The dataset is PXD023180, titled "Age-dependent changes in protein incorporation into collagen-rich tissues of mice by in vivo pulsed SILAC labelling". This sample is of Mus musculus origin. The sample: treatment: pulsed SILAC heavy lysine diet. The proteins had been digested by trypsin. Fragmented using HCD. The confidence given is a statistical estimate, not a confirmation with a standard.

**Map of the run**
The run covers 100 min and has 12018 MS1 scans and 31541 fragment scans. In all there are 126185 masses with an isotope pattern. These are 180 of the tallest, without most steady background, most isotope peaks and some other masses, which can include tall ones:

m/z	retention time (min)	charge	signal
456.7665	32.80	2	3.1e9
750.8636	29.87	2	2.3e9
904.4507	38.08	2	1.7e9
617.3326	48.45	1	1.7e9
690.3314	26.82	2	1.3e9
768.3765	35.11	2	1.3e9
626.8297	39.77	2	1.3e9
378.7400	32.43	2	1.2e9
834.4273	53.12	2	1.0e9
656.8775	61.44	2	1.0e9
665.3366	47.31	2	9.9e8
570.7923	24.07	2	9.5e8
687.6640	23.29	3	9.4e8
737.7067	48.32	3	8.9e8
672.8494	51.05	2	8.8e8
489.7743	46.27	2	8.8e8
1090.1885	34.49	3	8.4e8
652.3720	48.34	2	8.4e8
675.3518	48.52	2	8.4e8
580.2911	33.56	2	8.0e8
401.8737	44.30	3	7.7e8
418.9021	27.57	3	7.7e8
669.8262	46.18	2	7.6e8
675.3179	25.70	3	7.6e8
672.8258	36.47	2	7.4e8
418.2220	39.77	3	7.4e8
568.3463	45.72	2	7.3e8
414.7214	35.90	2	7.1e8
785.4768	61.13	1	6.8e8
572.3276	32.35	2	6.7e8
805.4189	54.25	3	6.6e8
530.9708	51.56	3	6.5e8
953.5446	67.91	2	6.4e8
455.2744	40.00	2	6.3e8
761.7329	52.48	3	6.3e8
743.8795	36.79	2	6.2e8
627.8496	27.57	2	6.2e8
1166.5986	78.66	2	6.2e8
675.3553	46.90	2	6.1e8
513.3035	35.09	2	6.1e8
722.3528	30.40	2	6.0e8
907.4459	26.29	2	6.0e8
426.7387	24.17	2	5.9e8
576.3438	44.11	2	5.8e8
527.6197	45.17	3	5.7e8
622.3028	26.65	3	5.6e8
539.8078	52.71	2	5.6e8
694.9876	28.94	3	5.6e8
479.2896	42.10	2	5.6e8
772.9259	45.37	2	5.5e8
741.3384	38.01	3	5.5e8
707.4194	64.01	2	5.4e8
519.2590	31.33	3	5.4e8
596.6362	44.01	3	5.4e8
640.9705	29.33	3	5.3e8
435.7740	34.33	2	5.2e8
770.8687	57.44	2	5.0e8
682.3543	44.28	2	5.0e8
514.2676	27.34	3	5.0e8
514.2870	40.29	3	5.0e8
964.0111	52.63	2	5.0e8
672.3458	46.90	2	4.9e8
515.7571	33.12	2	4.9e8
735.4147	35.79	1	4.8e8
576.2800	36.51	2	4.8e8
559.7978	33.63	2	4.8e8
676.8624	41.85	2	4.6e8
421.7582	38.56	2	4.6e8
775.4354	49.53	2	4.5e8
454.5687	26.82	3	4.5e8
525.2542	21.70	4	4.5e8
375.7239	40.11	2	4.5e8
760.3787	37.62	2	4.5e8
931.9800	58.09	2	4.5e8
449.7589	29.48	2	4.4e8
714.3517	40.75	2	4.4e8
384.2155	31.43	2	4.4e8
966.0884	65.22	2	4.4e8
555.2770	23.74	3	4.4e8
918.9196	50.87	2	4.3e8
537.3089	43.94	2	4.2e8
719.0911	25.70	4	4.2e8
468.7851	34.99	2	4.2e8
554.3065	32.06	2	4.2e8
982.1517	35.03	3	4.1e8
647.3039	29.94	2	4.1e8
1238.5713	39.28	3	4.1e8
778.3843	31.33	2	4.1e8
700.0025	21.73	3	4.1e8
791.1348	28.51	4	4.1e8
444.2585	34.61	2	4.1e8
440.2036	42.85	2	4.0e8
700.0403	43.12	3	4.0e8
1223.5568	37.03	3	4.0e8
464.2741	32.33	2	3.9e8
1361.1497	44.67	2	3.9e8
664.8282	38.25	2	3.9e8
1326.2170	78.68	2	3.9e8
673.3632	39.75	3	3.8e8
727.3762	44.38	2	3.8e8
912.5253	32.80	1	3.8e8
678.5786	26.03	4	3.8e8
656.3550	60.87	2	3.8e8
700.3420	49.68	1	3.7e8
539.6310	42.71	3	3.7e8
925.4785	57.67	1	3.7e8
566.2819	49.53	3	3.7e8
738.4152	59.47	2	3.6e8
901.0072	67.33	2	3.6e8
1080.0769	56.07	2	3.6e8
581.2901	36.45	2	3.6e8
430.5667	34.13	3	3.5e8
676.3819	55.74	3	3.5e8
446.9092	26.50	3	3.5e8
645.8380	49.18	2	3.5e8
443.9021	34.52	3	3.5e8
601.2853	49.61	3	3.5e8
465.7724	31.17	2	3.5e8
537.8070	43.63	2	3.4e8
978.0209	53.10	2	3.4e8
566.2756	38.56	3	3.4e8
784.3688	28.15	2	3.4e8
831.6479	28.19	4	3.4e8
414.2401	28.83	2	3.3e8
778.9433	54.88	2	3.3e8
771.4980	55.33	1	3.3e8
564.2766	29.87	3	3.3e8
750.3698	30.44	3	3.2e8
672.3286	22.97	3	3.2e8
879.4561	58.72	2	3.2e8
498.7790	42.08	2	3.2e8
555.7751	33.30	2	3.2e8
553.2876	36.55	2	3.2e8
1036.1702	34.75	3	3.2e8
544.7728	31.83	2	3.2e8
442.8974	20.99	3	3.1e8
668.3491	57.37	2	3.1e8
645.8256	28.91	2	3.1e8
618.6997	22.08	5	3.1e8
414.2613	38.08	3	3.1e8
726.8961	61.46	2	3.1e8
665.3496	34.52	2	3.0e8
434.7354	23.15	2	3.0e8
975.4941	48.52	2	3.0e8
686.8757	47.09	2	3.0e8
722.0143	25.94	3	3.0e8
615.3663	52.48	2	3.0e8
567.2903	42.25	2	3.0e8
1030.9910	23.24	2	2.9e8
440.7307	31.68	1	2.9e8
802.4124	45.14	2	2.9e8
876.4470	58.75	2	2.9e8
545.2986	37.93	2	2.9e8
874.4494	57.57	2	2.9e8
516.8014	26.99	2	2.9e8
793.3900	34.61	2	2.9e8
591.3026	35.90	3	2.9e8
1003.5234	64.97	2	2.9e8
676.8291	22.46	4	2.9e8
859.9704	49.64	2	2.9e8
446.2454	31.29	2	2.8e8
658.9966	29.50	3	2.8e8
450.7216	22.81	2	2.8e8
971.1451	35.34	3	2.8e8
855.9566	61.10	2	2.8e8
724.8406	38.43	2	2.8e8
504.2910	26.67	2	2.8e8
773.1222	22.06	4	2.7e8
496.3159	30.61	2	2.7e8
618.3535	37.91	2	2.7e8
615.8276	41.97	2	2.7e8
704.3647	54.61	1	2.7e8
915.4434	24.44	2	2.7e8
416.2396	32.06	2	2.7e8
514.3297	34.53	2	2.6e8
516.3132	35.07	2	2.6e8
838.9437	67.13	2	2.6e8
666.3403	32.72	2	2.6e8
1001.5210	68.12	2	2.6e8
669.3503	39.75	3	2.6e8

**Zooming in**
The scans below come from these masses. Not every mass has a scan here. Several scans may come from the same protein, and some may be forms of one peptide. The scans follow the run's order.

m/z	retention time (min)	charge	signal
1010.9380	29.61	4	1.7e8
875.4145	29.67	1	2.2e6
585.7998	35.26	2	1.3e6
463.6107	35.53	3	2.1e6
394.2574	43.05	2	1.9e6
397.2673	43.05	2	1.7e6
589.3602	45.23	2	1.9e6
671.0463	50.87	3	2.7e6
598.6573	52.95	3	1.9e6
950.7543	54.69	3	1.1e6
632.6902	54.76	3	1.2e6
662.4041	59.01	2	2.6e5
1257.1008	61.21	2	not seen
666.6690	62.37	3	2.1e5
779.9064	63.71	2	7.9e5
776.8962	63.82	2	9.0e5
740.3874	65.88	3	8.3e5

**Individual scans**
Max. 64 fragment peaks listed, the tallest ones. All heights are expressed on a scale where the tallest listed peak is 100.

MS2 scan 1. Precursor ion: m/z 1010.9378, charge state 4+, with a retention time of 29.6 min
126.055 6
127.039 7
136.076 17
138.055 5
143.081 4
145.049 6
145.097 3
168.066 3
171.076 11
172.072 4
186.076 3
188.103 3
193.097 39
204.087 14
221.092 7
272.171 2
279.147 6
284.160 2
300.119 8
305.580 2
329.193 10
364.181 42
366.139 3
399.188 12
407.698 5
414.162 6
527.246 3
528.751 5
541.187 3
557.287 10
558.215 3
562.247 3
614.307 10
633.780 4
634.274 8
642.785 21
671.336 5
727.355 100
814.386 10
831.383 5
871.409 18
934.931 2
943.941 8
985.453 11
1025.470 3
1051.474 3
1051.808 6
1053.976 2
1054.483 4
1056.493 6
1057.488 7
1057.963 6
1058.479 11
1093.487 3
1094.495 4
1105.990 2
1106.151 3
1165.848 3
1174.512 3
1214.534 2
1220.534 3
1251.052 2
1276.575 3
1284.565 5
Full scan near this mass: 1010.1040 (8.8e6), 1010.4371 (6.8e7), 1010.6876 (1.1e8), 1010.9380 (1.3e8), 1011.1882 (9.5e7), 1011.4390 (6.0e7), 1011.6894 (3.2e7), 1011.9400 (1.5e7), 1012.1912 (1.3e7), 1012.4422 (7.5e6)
Fragment annotation: no assignments
Putative IDs: unknown

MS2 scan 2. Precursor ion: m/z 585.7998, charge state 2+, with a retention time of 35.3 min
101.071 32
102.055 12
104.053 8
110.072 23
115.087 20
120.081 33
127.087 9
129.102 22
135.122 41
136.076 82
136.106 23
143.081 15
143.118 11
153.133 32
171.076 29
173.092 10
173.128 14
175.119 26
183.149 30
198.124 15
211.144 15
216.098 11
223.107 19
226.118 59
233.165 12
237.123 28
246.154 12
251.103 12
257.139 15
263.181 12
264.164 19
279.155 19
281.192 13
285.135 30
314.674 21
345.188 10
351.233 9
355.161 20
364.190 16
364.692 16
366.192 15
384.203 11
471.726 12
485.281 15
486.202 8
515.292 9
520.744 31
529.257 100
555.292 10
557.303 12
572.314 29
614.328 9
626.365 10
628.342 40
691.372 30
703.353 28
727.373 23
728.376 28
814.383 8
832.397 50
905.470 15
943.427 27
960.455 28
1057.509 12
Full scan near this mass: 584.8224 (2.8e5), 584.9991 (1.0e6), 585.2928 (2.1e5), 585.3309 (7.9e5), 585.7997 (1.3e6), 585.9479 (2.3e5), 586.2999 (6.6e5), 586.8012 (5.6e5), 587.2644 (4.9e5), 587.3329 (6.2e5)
Fragment annotation:
529.26,y9++
832.40,y7+
135.12,y1-H2O+
120.08,immonium F
101.07,immonium Q
153.13,y1+
520.74,y9-NH3++
183.15,a2+
572.31,y5+
960.46,y8+
703.35,y6+
943.43,y8-NH3+
136.11,y1-NH3+
355.16,PQE internal
264.16,y2-NH3+
211.14,b2+
485.28,y4+
281.19,y2+
102.06,immonium E
471.73,y8-H2O++
263.18,y2-H2O+
1057.51,y9+
555.29,y5-NH3+
104.05,immonium M
486.20,PQEM internal
814.38,y7-H2O+
Putative IDs:
1) LPQEMSGFQK[+6.0201] (0.99)
Source protein: Complement component receptor 1-like protein (Cr1l, Q64735)

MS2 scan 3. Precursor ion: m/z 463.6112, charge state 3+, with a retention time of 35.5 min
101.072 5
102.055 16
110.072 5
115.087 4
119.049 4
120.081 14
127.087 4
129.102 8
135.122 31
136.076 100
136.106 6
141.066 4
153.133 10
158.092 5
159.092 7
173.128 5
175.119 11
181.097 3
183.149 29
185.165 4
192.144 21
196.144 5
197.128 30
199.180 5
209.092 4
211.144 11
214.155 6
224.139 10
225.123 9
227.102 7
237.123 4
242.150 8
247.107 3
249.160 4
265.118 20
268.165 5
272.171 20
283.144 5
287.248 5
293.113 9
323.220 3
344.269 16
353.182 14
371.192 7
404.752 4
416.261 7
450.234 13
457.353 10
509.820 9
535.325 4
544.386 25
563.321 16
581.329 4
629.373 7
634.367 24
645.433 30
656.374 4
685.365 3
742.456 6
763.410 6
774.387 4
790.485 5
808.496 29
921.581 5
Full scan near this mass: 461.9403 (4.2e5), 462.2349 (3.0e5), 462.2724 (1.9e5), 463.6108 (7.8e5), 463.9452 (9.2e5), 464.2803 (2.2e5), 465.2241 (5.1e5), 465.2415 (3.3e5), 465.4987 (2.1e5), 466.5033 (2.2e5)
Fragment annotation:
136.08,immonium Y
135.12,y1-H2O+
645.43,y6+
183.15,PI-CO internal
808.50,y7+
544.39,y5+
192.14,GK[+6.0201] internal
265.12,YT internal
563.32,b5-H2O+
344.27,y3+
102.06,immonium E
353.18,b3-H2O+
450.23,b4-H2O+
211.14,PI internal
457.35,y4+
224.14,b2-H2O+
153.13,y1+
509.82,y9++
225.12,b2-NH3+
242.15,b2+
371.19,b3+
227.10,EP internal
214.16,a2+
136.11,y1-NH3+
790.49,y7-H2O+
287.25,y2+
921.58,y8+
101.07,a1+
209.09,EP-H2O internal
237.12,YT-CO internal
404.75,y7++
581.33,b5+
247.11,YT-H2O internal
323.22,y6++
Putative IDs:
1) QLEPIYTSLGK[+6.0201]K[+6.0201] (0.99)
Source protein: Protein disulfide-isomerase A4 (Pdia4, P08003)

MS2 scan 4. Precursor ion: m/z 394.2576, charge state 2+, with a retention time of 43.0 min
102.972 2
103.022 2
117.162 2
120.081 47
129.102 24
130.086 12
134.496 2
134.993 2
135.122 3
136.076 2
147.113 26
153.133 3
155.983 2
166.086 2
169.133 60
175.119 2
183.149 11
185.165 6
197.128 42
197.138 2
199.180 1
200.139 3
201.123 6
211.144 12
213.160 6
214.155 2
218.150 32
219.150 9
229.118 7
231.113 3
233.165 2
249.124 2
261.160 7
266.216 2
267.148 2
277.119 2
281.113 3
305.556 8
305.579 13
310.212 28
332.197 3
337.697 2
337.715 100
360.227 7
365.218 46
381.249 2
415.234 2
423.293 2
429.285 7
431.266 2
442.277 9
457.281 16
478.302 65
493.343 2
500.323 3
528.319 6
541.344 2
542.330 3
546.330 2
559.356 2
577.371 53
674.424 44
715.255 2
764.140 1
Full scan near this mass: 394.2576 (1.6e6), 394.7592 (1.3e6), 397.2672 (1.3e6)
Fragment annotation:
337.72,y6++
478.30,y4+
169.13,PV-CO internal
577.37,y5+
120.08,immonium F
365.22,y3+
674.42,y6+
197.13,PV internal
218.15,y2+
310.21,b3+
147.11,y1+
129.10,y1-H2O+
457.28,PVIF internal
130.09,y1-NH3+
211.14,b2+
183.15,a2+
219.15,y2+ M+1
261.16,IF internal
360.23,VIF internal
201.12,y2-NH3+
528.32,PVIFA internal
213.16,VI internal
185.17,VI-CO internal
200.14,y2-H2O+
332.20,IFA internal
233.17,IF-CO internal
431.27,VIFA internal
423.29,b4+
Putative IDs:
1) LPVIFAK (0.99)
Source protein: EH domain-containing protein 2 (Ehd2, Q8BH64)

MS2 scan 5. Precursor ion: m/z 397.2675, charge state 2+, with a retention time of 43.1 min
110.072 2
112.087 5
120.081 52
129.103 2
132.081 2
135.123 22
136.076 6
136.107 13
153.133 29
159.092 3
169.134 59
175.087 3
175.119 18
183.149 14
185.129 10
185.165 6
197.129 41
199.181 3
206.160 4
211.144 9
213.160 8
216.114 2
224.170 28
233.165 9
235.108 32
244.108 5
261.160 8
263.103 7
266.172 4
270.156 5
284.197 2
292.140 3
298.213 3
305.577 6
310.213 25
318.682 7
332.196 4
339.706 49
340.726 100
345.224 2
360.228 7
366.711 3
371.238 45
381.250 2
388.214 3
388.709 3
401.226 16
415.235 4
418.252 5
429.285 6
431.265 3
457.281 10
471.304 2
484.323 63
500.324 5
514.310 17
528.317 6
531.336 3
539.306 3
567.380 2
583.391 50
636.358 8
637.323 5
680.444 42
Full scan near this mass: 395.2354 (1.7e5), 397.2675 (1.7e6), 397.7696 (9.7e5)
Compared with scan 4, this peptide measures about 6.02 Da heavier. Shared peaks include that scan's b2+ and b3+. Shifted by that mass: scan 4's y1+ to 153.13, y2+ to 224.17, y3+ to 371.24, y4+ to 484.32, y5+ to 583.39.
Fragment annotation:
340.73,y6++
484.32,y4+
169.13,PV-CO internal
120.08,immonium F
583.39,y5+
371.24,y3+
680.44,y6+
197.13,PV internal
153.13,y1+
224.17,y2+
310.21,b3+
135.12,y1-H2O+
183.15,a2+
136.11,y1-NH3+
457.28,PVIF internal
211.14,b2+
233.17,IF-CO internal
213.16,VI internal
261.16,IF internal
360.23,VIF internal
528.32,PVIFA internal
185.17,VI-CO internal
332.20,IFA internal
206.16,y2-H2O+
431.27,VIFA internal
Putative IDs:
1) LPVIFAK[+6.0201] (0.99)
Source protein: EH domain-containing protein 2 (Ehd2, Q8BH64)

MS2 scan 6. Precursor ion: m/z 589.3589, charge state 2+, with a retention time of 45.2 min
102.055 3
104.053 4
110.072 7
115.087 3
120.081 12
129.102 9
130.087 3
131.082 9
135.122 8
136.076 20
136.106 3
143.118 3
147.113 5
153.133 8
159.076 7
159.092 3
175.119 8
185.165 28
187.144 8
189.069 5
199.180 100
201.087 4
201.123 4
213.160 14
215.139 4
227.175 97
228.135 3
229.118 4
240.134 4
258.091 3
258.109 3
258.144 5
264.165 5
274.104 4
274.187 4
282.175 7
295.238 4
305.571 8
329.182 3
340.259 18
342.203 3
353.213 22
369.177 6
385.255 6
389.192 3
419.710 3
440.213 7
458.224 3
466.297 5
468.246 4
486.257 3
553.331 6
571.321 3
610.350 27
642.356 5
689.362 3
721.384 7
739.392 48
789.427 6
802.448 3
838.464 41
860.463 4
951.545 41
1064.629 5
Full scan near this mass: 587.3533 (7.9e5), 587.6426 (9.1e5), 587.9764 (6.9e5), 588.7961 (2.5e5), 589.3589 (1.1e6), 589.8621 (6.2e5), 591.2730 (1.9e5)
Fragment annotation:
199.18,a2+
227.18,b2+
739.39,y7+
838.46,y8+
951.55,y9+
185.17,LV-CO internal
610.35,y6+
353.21,y3+
340.26,b3+
213.16,LV internal
153.13,y1+
135.12,y1-H2O+
282.18,y2+
721.38,y7-H2O+
553.33,y5+
264.17,y2-H2O+
466.30,y4+
258.14,GSI internal
1064.63,y10+
229.12,VE internal
201.12,SI internal
274.10,EGS internal
240.13,GSI-H2O internal
201.09,AE internal
136.11,y1-NH3+
329.18,GSIA internal
102.06,immonium E
342.20,LVE internal
Putative IDs:
1) LLLVEGSIAEK[+6.0201] (0.99)
Source protein: Secreted frizzled-related protein 3 (Frzb, P97401)

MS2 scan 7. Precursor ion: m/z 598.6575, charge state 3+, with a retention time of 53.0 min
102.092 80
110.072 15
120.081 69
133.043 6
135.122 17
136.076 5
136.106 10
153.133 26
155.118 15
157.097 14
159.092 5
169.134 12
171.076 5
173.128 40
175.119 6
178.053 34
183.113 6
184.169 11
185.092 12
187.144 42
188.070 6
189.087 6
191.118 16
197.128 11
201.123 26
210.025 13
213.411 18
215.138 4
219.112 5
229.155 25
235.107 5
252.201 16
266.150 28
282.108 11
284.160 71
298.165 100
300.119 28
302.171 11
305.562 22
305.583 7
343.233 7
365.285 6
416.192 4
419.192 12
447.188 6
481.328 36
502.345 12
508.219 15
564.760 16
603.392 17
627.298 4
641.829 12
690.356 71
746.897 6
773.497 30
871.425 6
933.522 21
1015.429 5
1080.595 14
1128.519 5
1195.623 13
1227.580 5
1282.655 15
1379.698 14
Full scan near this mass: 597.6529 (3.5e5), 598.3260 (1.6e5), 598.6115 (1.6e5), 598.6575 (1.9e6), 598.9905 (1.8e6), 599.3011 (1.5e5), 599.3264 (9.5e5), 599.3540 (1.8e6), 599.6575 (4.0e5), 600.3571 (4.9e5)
Fragment annotation:
284.16,b3-H2O+
690.36,y12++
120.08,immonium F
187.14,TL-CO internal
173.13,a2+
773.50,y7+
300.12,PSD internal
201.12,b2+
153.13,y1+
933.52,y8+
603.39,y5+
135.12,y1-H2O+
252.20,y2+
110.07,immonium H
1282.66,y11+
157.10,PS-CO internal
1080.60,y9+
1379.70,y12+
1195.62,y10+
185.09,PS internal
641.83,y11++
502.35,y4+
282.11,PSD-H2O internal
197.13,TL-H2O internal
302.17,b3+
136.11,y1-NH3+
183.11,b2-H2O+
746.90,y13++
365.29,y3+
133.04,immonium C(cam)
447.19,PSDF internal
189.09,ST internal
171.08,ST-H2O internal
215.14,TL internal
Putative IDs:
1) LSTLPSDFC[+57.0215]GLTHLVK[+6.0201] (0.99)
Source protein: Leucine-rich repeat-containing protein 59 (Lrrc59, Q922Q8)

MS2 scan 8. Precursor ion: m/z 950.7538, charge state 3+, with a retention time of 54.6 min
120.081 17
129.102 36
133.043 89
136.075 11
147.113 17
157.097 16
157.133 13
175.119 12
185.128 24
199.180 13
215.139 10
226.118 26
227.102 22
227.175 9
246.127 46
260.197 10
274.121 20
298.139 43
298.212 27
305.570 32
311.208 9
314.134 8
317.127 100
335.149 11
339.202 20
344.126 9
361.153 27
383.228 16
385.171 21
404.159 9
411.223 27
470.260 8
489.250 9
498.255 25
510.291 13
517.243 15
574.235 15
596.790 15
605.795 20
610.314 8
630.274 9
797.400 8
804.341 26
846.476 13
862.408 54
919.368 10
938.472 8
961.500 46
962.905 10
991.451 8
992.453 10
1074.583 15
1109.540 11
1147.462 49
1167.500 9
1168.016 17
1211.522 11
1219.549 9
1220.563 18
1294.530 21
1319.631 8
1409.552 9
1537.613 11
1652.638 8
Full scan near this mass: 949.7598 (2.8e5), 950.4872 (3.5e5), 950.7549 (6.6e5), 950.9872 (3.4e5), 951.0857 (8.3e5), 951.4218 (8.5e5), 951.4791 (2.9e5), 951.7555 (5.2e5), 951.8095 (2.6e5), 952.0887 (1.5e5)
Fragment annotation:
317.13,b3+
133.04,immonium C(cam)
1147.46,y10+
298.14,PEA internal
129.10,a2+
361.15,C[+57.0215]IS internal
411.22,PEAI internal
804.34,y7+
1294.53,y11+
385.17,SPEA internal
1168.02,y22++ M+1
120.08,immonium F
157.10,b2+
574.24,y10++
517.24,b5+
510.29,PEAIV internal
175.12,y1+
1537.61,y14+
335.15,y2+
919.37,y8+
1409.55,y12+
344.13,PMD internal
1167.50,y22++
489.25,a5+
630.27,y5+
1652.64,y15+
314.13,SPE internal
Putative IDs:
1) GVC[+57.0215]ISPEAIVTADGADFPMDSSTGHC[+57.0215]R (0.99)
Source protein: Secreted frizzled-related protein 3 (Frzb, P97401)

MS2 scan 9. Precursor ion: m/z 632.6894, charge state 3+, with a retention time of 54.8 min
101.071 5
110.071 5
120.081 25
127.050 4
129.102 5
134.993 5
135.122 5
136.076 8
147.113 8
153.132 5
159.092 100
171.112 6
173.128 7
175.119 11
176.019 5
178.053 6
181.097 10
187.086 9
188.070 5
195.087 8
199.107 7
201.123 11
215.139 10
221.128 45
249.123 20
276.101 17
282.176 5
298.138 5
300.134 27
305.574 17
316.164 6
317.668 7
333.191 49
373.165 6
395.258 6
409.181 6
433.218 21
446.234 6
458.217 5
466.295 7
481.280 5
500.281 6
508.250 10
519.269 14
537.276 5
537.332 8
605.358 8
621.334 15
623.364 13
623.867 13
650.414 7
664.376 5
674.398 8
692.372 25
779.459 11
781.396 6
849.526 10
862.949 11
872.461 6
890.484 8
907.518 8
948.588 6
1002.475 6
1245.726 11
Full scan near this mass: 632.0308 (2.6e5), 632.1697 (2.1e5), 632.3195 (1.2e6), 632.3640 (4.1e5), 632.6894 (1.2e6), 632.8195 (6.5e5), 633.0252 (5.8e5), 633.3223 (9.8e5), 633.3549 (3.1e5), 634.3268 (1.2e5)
Fragment annotation:
692.37,b7+
621.33,b6+
779.46,y7+
508.25,b5+
195.09,b2+
907.52,y8+
537.33,y5+
466.30,y4+
650.41,y6+
395.26,y3+
872.46,b17++
409.18,b4+
664.38,a7+
282.18,y2+
153.13,y1+
110.07,immonium H
135.12,y1-H2O+
101.07,immonium Q
Putative IDs:
1) GHVDVLAPTVQELAALEK[+6.0201] (0.99)
Source protein: ATP-dependent RNA helicase DDX1 (Ddx1, Q91VR5)

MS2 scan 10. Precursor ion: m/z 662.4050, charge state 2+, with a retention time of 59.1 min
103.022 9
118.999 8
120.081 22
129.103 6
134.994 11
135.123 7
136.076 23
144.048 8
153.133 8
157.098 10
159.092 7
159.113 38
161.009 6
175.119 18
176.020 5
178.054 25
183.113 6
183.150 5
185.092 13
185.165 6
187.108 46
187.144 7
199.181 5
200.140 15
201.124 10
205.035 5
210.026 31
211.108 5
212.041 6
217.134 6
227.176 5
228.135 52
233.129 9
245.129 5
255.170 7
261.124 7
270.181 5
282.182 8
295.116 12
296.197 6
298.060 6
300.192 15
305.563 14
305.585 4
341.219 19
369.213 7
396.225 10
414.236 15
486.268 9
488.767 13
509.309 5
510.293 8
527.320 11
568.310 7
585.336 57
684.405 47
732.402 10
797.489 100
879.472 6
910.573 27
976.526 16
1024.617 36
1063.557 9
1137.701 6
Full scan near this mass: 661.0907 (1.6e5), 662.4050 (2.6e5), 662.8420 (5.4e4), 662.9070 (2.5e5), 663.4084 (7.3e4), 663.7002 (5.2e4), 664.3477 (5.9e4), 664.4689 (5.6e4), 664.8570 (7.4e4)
Fragment annotation:
797.49,y7+
585.34,y5+
228.14,IN internal
684.41,y6+
187.11,b2+
159.11,a2+
1024.62,y9+
910.57,y8+
341.22,INI internal
175.12,y1+
300.19,b3+
200.14,IN-CO internal
414.24,b4+
527.32,b5+
396.23,b4-H2O+
510.29,b5-NH3+
282.18,b3-H2O+
568.31,y5-NH3+
1137.70,y10+
227.18,II internal
199.18,II-CO internal
509.31,b5-H2O+
Putative IDs:
1) SVINIIVPLAER (0.99)
Source protein: Chondroitin sulfate N-acetylgalactosaminyltransferase 2 (Csgalnact2, Q8C1F4)

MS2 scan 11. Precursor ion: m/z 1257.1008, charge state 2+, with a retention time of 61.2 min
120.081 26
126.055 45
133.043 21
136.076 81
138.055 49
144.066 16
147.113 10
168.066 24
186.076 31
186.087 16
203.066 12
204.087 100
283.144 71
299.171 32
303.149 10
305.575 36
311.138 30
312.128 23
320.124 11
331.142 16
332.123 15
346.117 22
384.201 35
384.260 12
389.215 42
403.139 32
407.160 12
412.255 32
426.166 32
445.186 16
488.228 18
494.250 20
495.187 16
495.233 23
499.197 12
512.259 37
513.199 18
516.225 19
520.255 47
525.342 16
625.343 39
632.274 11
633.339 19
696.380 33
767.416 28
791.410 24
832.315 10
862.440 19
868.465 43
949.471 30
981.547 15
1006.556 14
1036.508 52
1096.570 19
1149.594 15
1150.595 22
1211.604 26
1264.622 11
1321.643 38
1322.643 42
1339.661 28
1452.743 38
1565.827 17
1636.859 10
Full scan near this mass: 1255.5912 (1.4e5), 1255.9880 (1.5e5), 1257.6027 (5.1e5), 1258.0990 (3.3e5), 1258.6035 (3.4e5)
Fragment annotation:
868.47,y8+
1322.64,y12-NH3+
625.34,y5+
1452.74,y13+
1321.64,y12-H2O+
512.26,y4+
384.20,y3+
696.38,y6+
403.14,b4+
1339.66,y12+
767.42,y7+
1211.60,y11+
495.23,y4-NH3+
346.12,b3+
133.04,immonium C(cam)
494.25,y4-H2O+
516.23,b5+
1096.57,y10+
488.23,a5+
1565.83,y14+
186.09,b2+
445.19,C[+57.0215]GIN internal
331.14,C[+57.0215]GI internal
981.55,y9+
499.20,b5-NH3+
1636.86,y15+
Putative IDs:
1) NAC[+57.0215]GINC[+57.0215]SALLQDDITAAIQC[+57.0215]AK[+6.0201] (0.99)
Source protein: Lysozyme C-1 (Lyz1, P17897) (or a close relative)

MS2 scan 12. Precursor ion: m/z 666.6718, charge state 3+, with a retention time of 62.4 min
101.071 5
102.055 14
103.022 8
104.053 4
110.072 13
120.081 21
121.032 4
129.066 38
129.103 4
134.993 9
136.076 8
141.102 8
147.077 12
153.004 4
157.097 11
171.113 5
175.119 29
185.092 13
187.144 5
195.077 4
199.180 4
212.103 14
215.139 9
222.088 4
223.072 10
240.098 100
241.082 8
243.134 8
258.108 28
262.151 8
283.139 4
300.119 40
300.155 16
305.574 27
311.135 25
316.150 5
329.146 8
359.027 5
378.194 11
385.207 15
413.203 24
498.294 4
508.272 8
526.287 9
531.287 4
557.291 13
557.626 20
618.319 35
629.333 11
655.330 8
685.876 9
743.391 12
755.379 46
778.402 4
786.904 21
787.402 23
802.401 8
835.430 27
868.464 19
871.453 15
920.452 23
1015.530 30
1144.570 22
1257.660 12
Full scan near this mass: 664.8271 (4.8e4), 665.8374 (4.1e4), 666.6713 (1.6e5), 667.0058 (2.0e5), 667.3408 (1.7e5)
Fragment annotation:
240.10,b2-H2O+
755.38,y6+
300.12,PSD internal
618.32,y5+
1015.53,y8+
175.12,y1+
258.11,b2+
835.43,y14++
311.14,b3-H2O+
413.20,PSDL internal
787.40,y13++ M+1
1144.57,y9+
120.08,immonium F
786.90,y13++
557.63,y14+++ M+1
868.46,y7+
102.06,a1+
110.07,immonium H
185.09,PS internal
557.29,y14+++
1257.66,y10+
743.39,y12++
378.19,y6++
629.33,y10++
157.10,PS-CO internal
526.29,PSDLL internal
685.88,y11++
215.14,LE-CO internal
243.13,LE internal
329.15,b3+
241.08,b2-NH3+
655.33,PSDLLE internal
508.27,y8++
316.15,SDL internal
101.07,immonium Q
531.29,y4+
Putative IDs:
1) EQAPSDLLEFLHSQIDR (0.99)
Source protein: Chondroitin sulfate N-acetylgalactosaminyltransferase 2 (Csgalnact2, Q8C1F4)

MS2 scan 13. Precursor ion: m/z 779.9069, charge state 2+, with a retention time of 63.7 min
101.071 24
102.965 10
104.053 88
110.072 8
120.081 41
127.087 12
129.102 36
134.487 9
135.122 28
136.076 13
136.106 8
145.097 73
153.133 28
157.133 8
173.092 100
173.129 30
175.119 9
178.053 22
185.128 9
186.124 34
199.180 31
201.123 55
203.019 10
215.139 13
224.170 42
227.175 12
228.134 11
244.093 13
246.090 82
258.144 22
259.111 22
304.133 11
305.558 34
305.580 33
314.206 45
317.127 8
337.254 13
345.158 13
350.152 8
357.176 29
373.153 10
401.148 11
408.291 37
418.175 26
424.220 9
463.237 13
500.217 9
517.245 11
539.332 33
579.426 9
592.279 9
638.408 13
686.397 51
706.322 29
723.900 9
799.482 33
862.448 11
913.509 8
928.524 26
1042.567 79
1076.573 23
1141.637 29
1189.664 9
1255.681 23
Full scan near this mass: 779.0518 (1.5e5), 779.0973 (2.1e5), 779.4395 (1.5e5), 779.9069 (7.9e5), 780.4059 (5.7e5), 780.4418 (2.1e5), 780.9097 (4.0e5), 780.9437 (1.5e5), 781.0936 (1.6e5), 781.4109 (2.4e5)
Fragment annotation:
173.09,b2+
104.05,immonium M
246.09,MN internal
1042.57,y9+
145.10,a2+
686.40,y6+
224.17,y2+
120.08,immonium F
408.29,y4+
539.33,y5+
799.48,y7+
357.18,NEI internal
1141.64,y10+
135.12,y1-H2O+
153.13,y1+
928.52,y8+
418.18,b4+
1255.68,y11+
345.16,MNV internal
463.24,IFMA internal
244.09,NE internal
337.25,y3+
401.15,b4-NH3+
517.25,b5+
304.13,b3+
185.13,AI internal
500.22,b5-NH3+
157.13,AI-CO internal
317.13,AMN internal
350.15,FMA internal
136.11,y1-NH3+
Putative IDs:
1) TAMNVNEIFMAIAK[+6.0201] (0.99)
Source protein: Ras-related protein Rab-5C (Rab5c, P35278)

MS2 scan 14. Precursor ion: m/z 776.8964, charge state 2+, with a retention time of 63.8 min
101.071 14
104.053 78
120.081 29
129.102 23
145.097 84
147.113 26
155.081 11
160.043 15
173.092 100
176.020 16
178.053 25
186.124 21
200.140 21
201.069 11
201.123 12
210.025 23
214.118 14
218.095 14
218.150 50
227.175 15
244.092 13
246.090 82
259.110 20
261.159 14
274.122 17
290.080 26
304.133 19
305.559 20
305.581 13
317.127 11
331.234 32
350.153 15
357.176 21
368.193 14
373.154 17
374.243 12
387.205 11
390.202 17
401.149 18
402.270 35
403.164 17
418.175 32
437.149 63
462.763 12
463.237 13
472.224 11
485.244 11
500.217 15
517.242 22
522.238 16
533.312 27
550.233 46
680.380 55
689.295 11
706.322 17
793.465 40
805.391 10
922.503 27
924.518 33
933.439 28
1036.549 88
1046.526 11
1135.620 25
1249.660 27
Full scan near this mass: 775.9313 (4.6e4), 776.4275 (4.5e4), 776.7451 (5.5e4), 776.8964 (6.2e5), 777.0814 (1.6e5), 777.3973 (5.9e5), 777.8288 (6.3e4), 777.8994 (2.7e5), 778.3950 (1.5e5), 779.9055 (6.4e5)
Relative to scan 13, this peptide measures about 6.02 Da lighter. Shared peaks include scan 13's b2+, b3+, b4+ and b5+. Shifted by that mass: that scan's y1+ to 147.11, y2+ to 218.15, y3+ to 331.23, y4+ to 402.27, y5+ to 533.31.
Fragment annotation:
173.09,b2+
1036.55,y9+
145.10,a2+
246.09,MN internal
104.05,immonium M
680.38,y6+
218.15,y2+
793.47,y7+
402.27,y4+
331.23,y3+
418.18,b4+
120.08,immonium F
1249.66,y11+
533.31,y5+
922.50,y8+
147.11,y1+
1135.62,y10+
129.10,y1-H2O+
517.24,b5+
186.12,NV-CO internal
200.14,y2-H2O+
357.18,NEI internal
304.13,b3+
401.15,b4-NH3+
390.20,EIF internal
350.15,FMA internal
500.22,b5-NH3+
261.16,IF internal
214.12,NV internal
218.10,MN-CO internal
463.24,IFMA internal
244.09,NE internal
201.12,y2-NH3+
155.08,b2-H2O+
317.13,AMN internal
387.21,MAIA internal
Putative IDs:
1) TAMNVNEIFMAIAK (0.99)
Source protein: Ras-related protein Rab-5C (Rab5c, P35278)

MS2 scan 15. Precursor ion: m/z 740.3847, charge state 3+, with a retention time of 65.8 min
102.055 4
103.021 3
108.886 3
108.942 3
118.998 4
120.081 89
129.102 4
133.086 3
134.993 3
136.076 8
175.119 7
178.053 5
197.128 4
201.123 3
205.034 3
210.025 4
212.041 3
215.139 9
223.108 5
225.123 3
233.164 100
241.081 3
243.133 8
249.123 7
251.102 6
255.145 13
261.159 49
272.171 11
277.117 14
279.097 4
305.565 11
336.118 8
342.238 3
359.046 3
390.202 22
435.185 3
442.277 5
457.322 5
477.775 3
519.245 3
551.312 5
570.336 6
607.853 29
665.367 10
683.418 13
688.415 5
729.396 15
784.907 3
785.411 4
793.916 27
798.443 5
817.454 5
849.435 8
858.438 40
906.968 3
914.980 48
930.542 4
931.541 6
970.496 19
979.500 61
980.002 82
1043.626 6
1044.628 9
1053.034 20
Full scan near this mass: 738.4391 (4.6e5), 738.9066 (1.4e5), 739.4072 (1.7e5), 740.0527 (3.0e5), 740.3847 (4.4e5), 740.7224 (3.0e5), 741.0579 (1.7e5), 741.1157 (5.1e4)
Fragment annotation:
233.16,a2+
120.08,immonium F
980.00,y16++ M+1
979.50,y16++
261.16,b2+
914.98,y15++
858.44,y14++
607.85,y10++
793.92,y13++
390.20,b3+
1053.03,y17++
970.50,y16-H2O++
729.40,y12++
277.12,FE internal
255.15,y2-NH3+
683.42,y6+
272.17,y2+
665.37,y11++
215.14,EL-CO internal
243.13,EL internal
849.44,y14-H2O++
249.12,FE-CO internal
175.12,y1+
570.34,y5+
551.31,y9++
798.44,y7+
442.28,y4+
785.41,y13-H2O++ M+1
102.06,immonium E
477.78,y8++
784.91,y13-H2O++
519.25,FELE internal
225.12,EL-H2O internal
Putative IDs:
1) LFELEEQDLFRDIQGLPR with an M+1 precursor (0.90)
Source protein: EH domain-containing protein 2 (Ehd2, Q8BH64)

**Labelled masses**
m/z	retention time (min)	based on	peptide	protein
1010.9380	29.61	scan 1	not assigned	-
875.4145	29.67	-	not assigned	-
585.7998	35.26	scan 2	LPQEMSGFQK[+6.0201]	Cr1l
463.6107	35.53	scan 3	QLEPIYTSLGK[+6.0201]K[+6.0201]	Pdia4
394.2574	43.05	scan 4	LPVIFAK	Ehd2
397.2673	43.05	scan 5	LPVIFAK[+6.0201]	Ehd2
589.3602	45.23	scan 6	LLLVEGSIAEK[+6.0201]	Frzb
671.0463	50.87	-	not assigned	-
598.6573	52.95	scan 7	LSTLPSDFC[+57.0215]GLTHLVK[+6.0201]	Lrrc59
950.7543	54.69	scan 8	GVC[+57.0215]ISPEAIVTADGADFPMDSSTGHC[+57.0215]R	Frzb
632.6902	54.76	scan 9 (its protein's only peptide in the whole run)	GHVDVLAPTVQELAALEK[+6.0201]	Ddx1 (rests on one peptide)
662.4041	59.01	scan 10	SVINIIVPLAER	Csgalnact2
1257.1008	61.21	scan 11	NAC[+57.0215]GINC[+57.0215]SALLQDDITAAIQC[+57.0215]AK[+6.0201]	Lyz1 (or a close relative)
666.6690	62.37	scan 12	EQAPSDLLEFLHSQIDR	Csgalnact2
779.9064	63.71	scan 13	TAMNVNEIFMAIAK[+6.0201]	Rab5c
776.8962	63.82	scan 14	TAMNVNEIFMAIAK	Rab5c
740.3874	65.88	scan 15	LFELEEQDLFRDIQGLPR with an M+1 precursor	Ehd2

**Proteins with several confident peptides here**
- Scans 4, 5 and 15: 2 peptides of EH domain-containing protein 2 (Ehd2, Q8BH64). These scans cover residues 270-287 and 335-341 of its 543 residues.
- Scans 6 and 8: 2 peptides of Secreted frizzled-related protein 3 (Frzb, P97401). These scans cover residues 145-171 and 267-277 of its 323 residues.
- Scans 10 and 12: 2 peptides of Chondroitin sulfate N-acetylgalactosaminyltransferase 2 (Csgalnact2, Q8C1F4). These scans cover residues 114-130 and 270-281 of its 542 residues.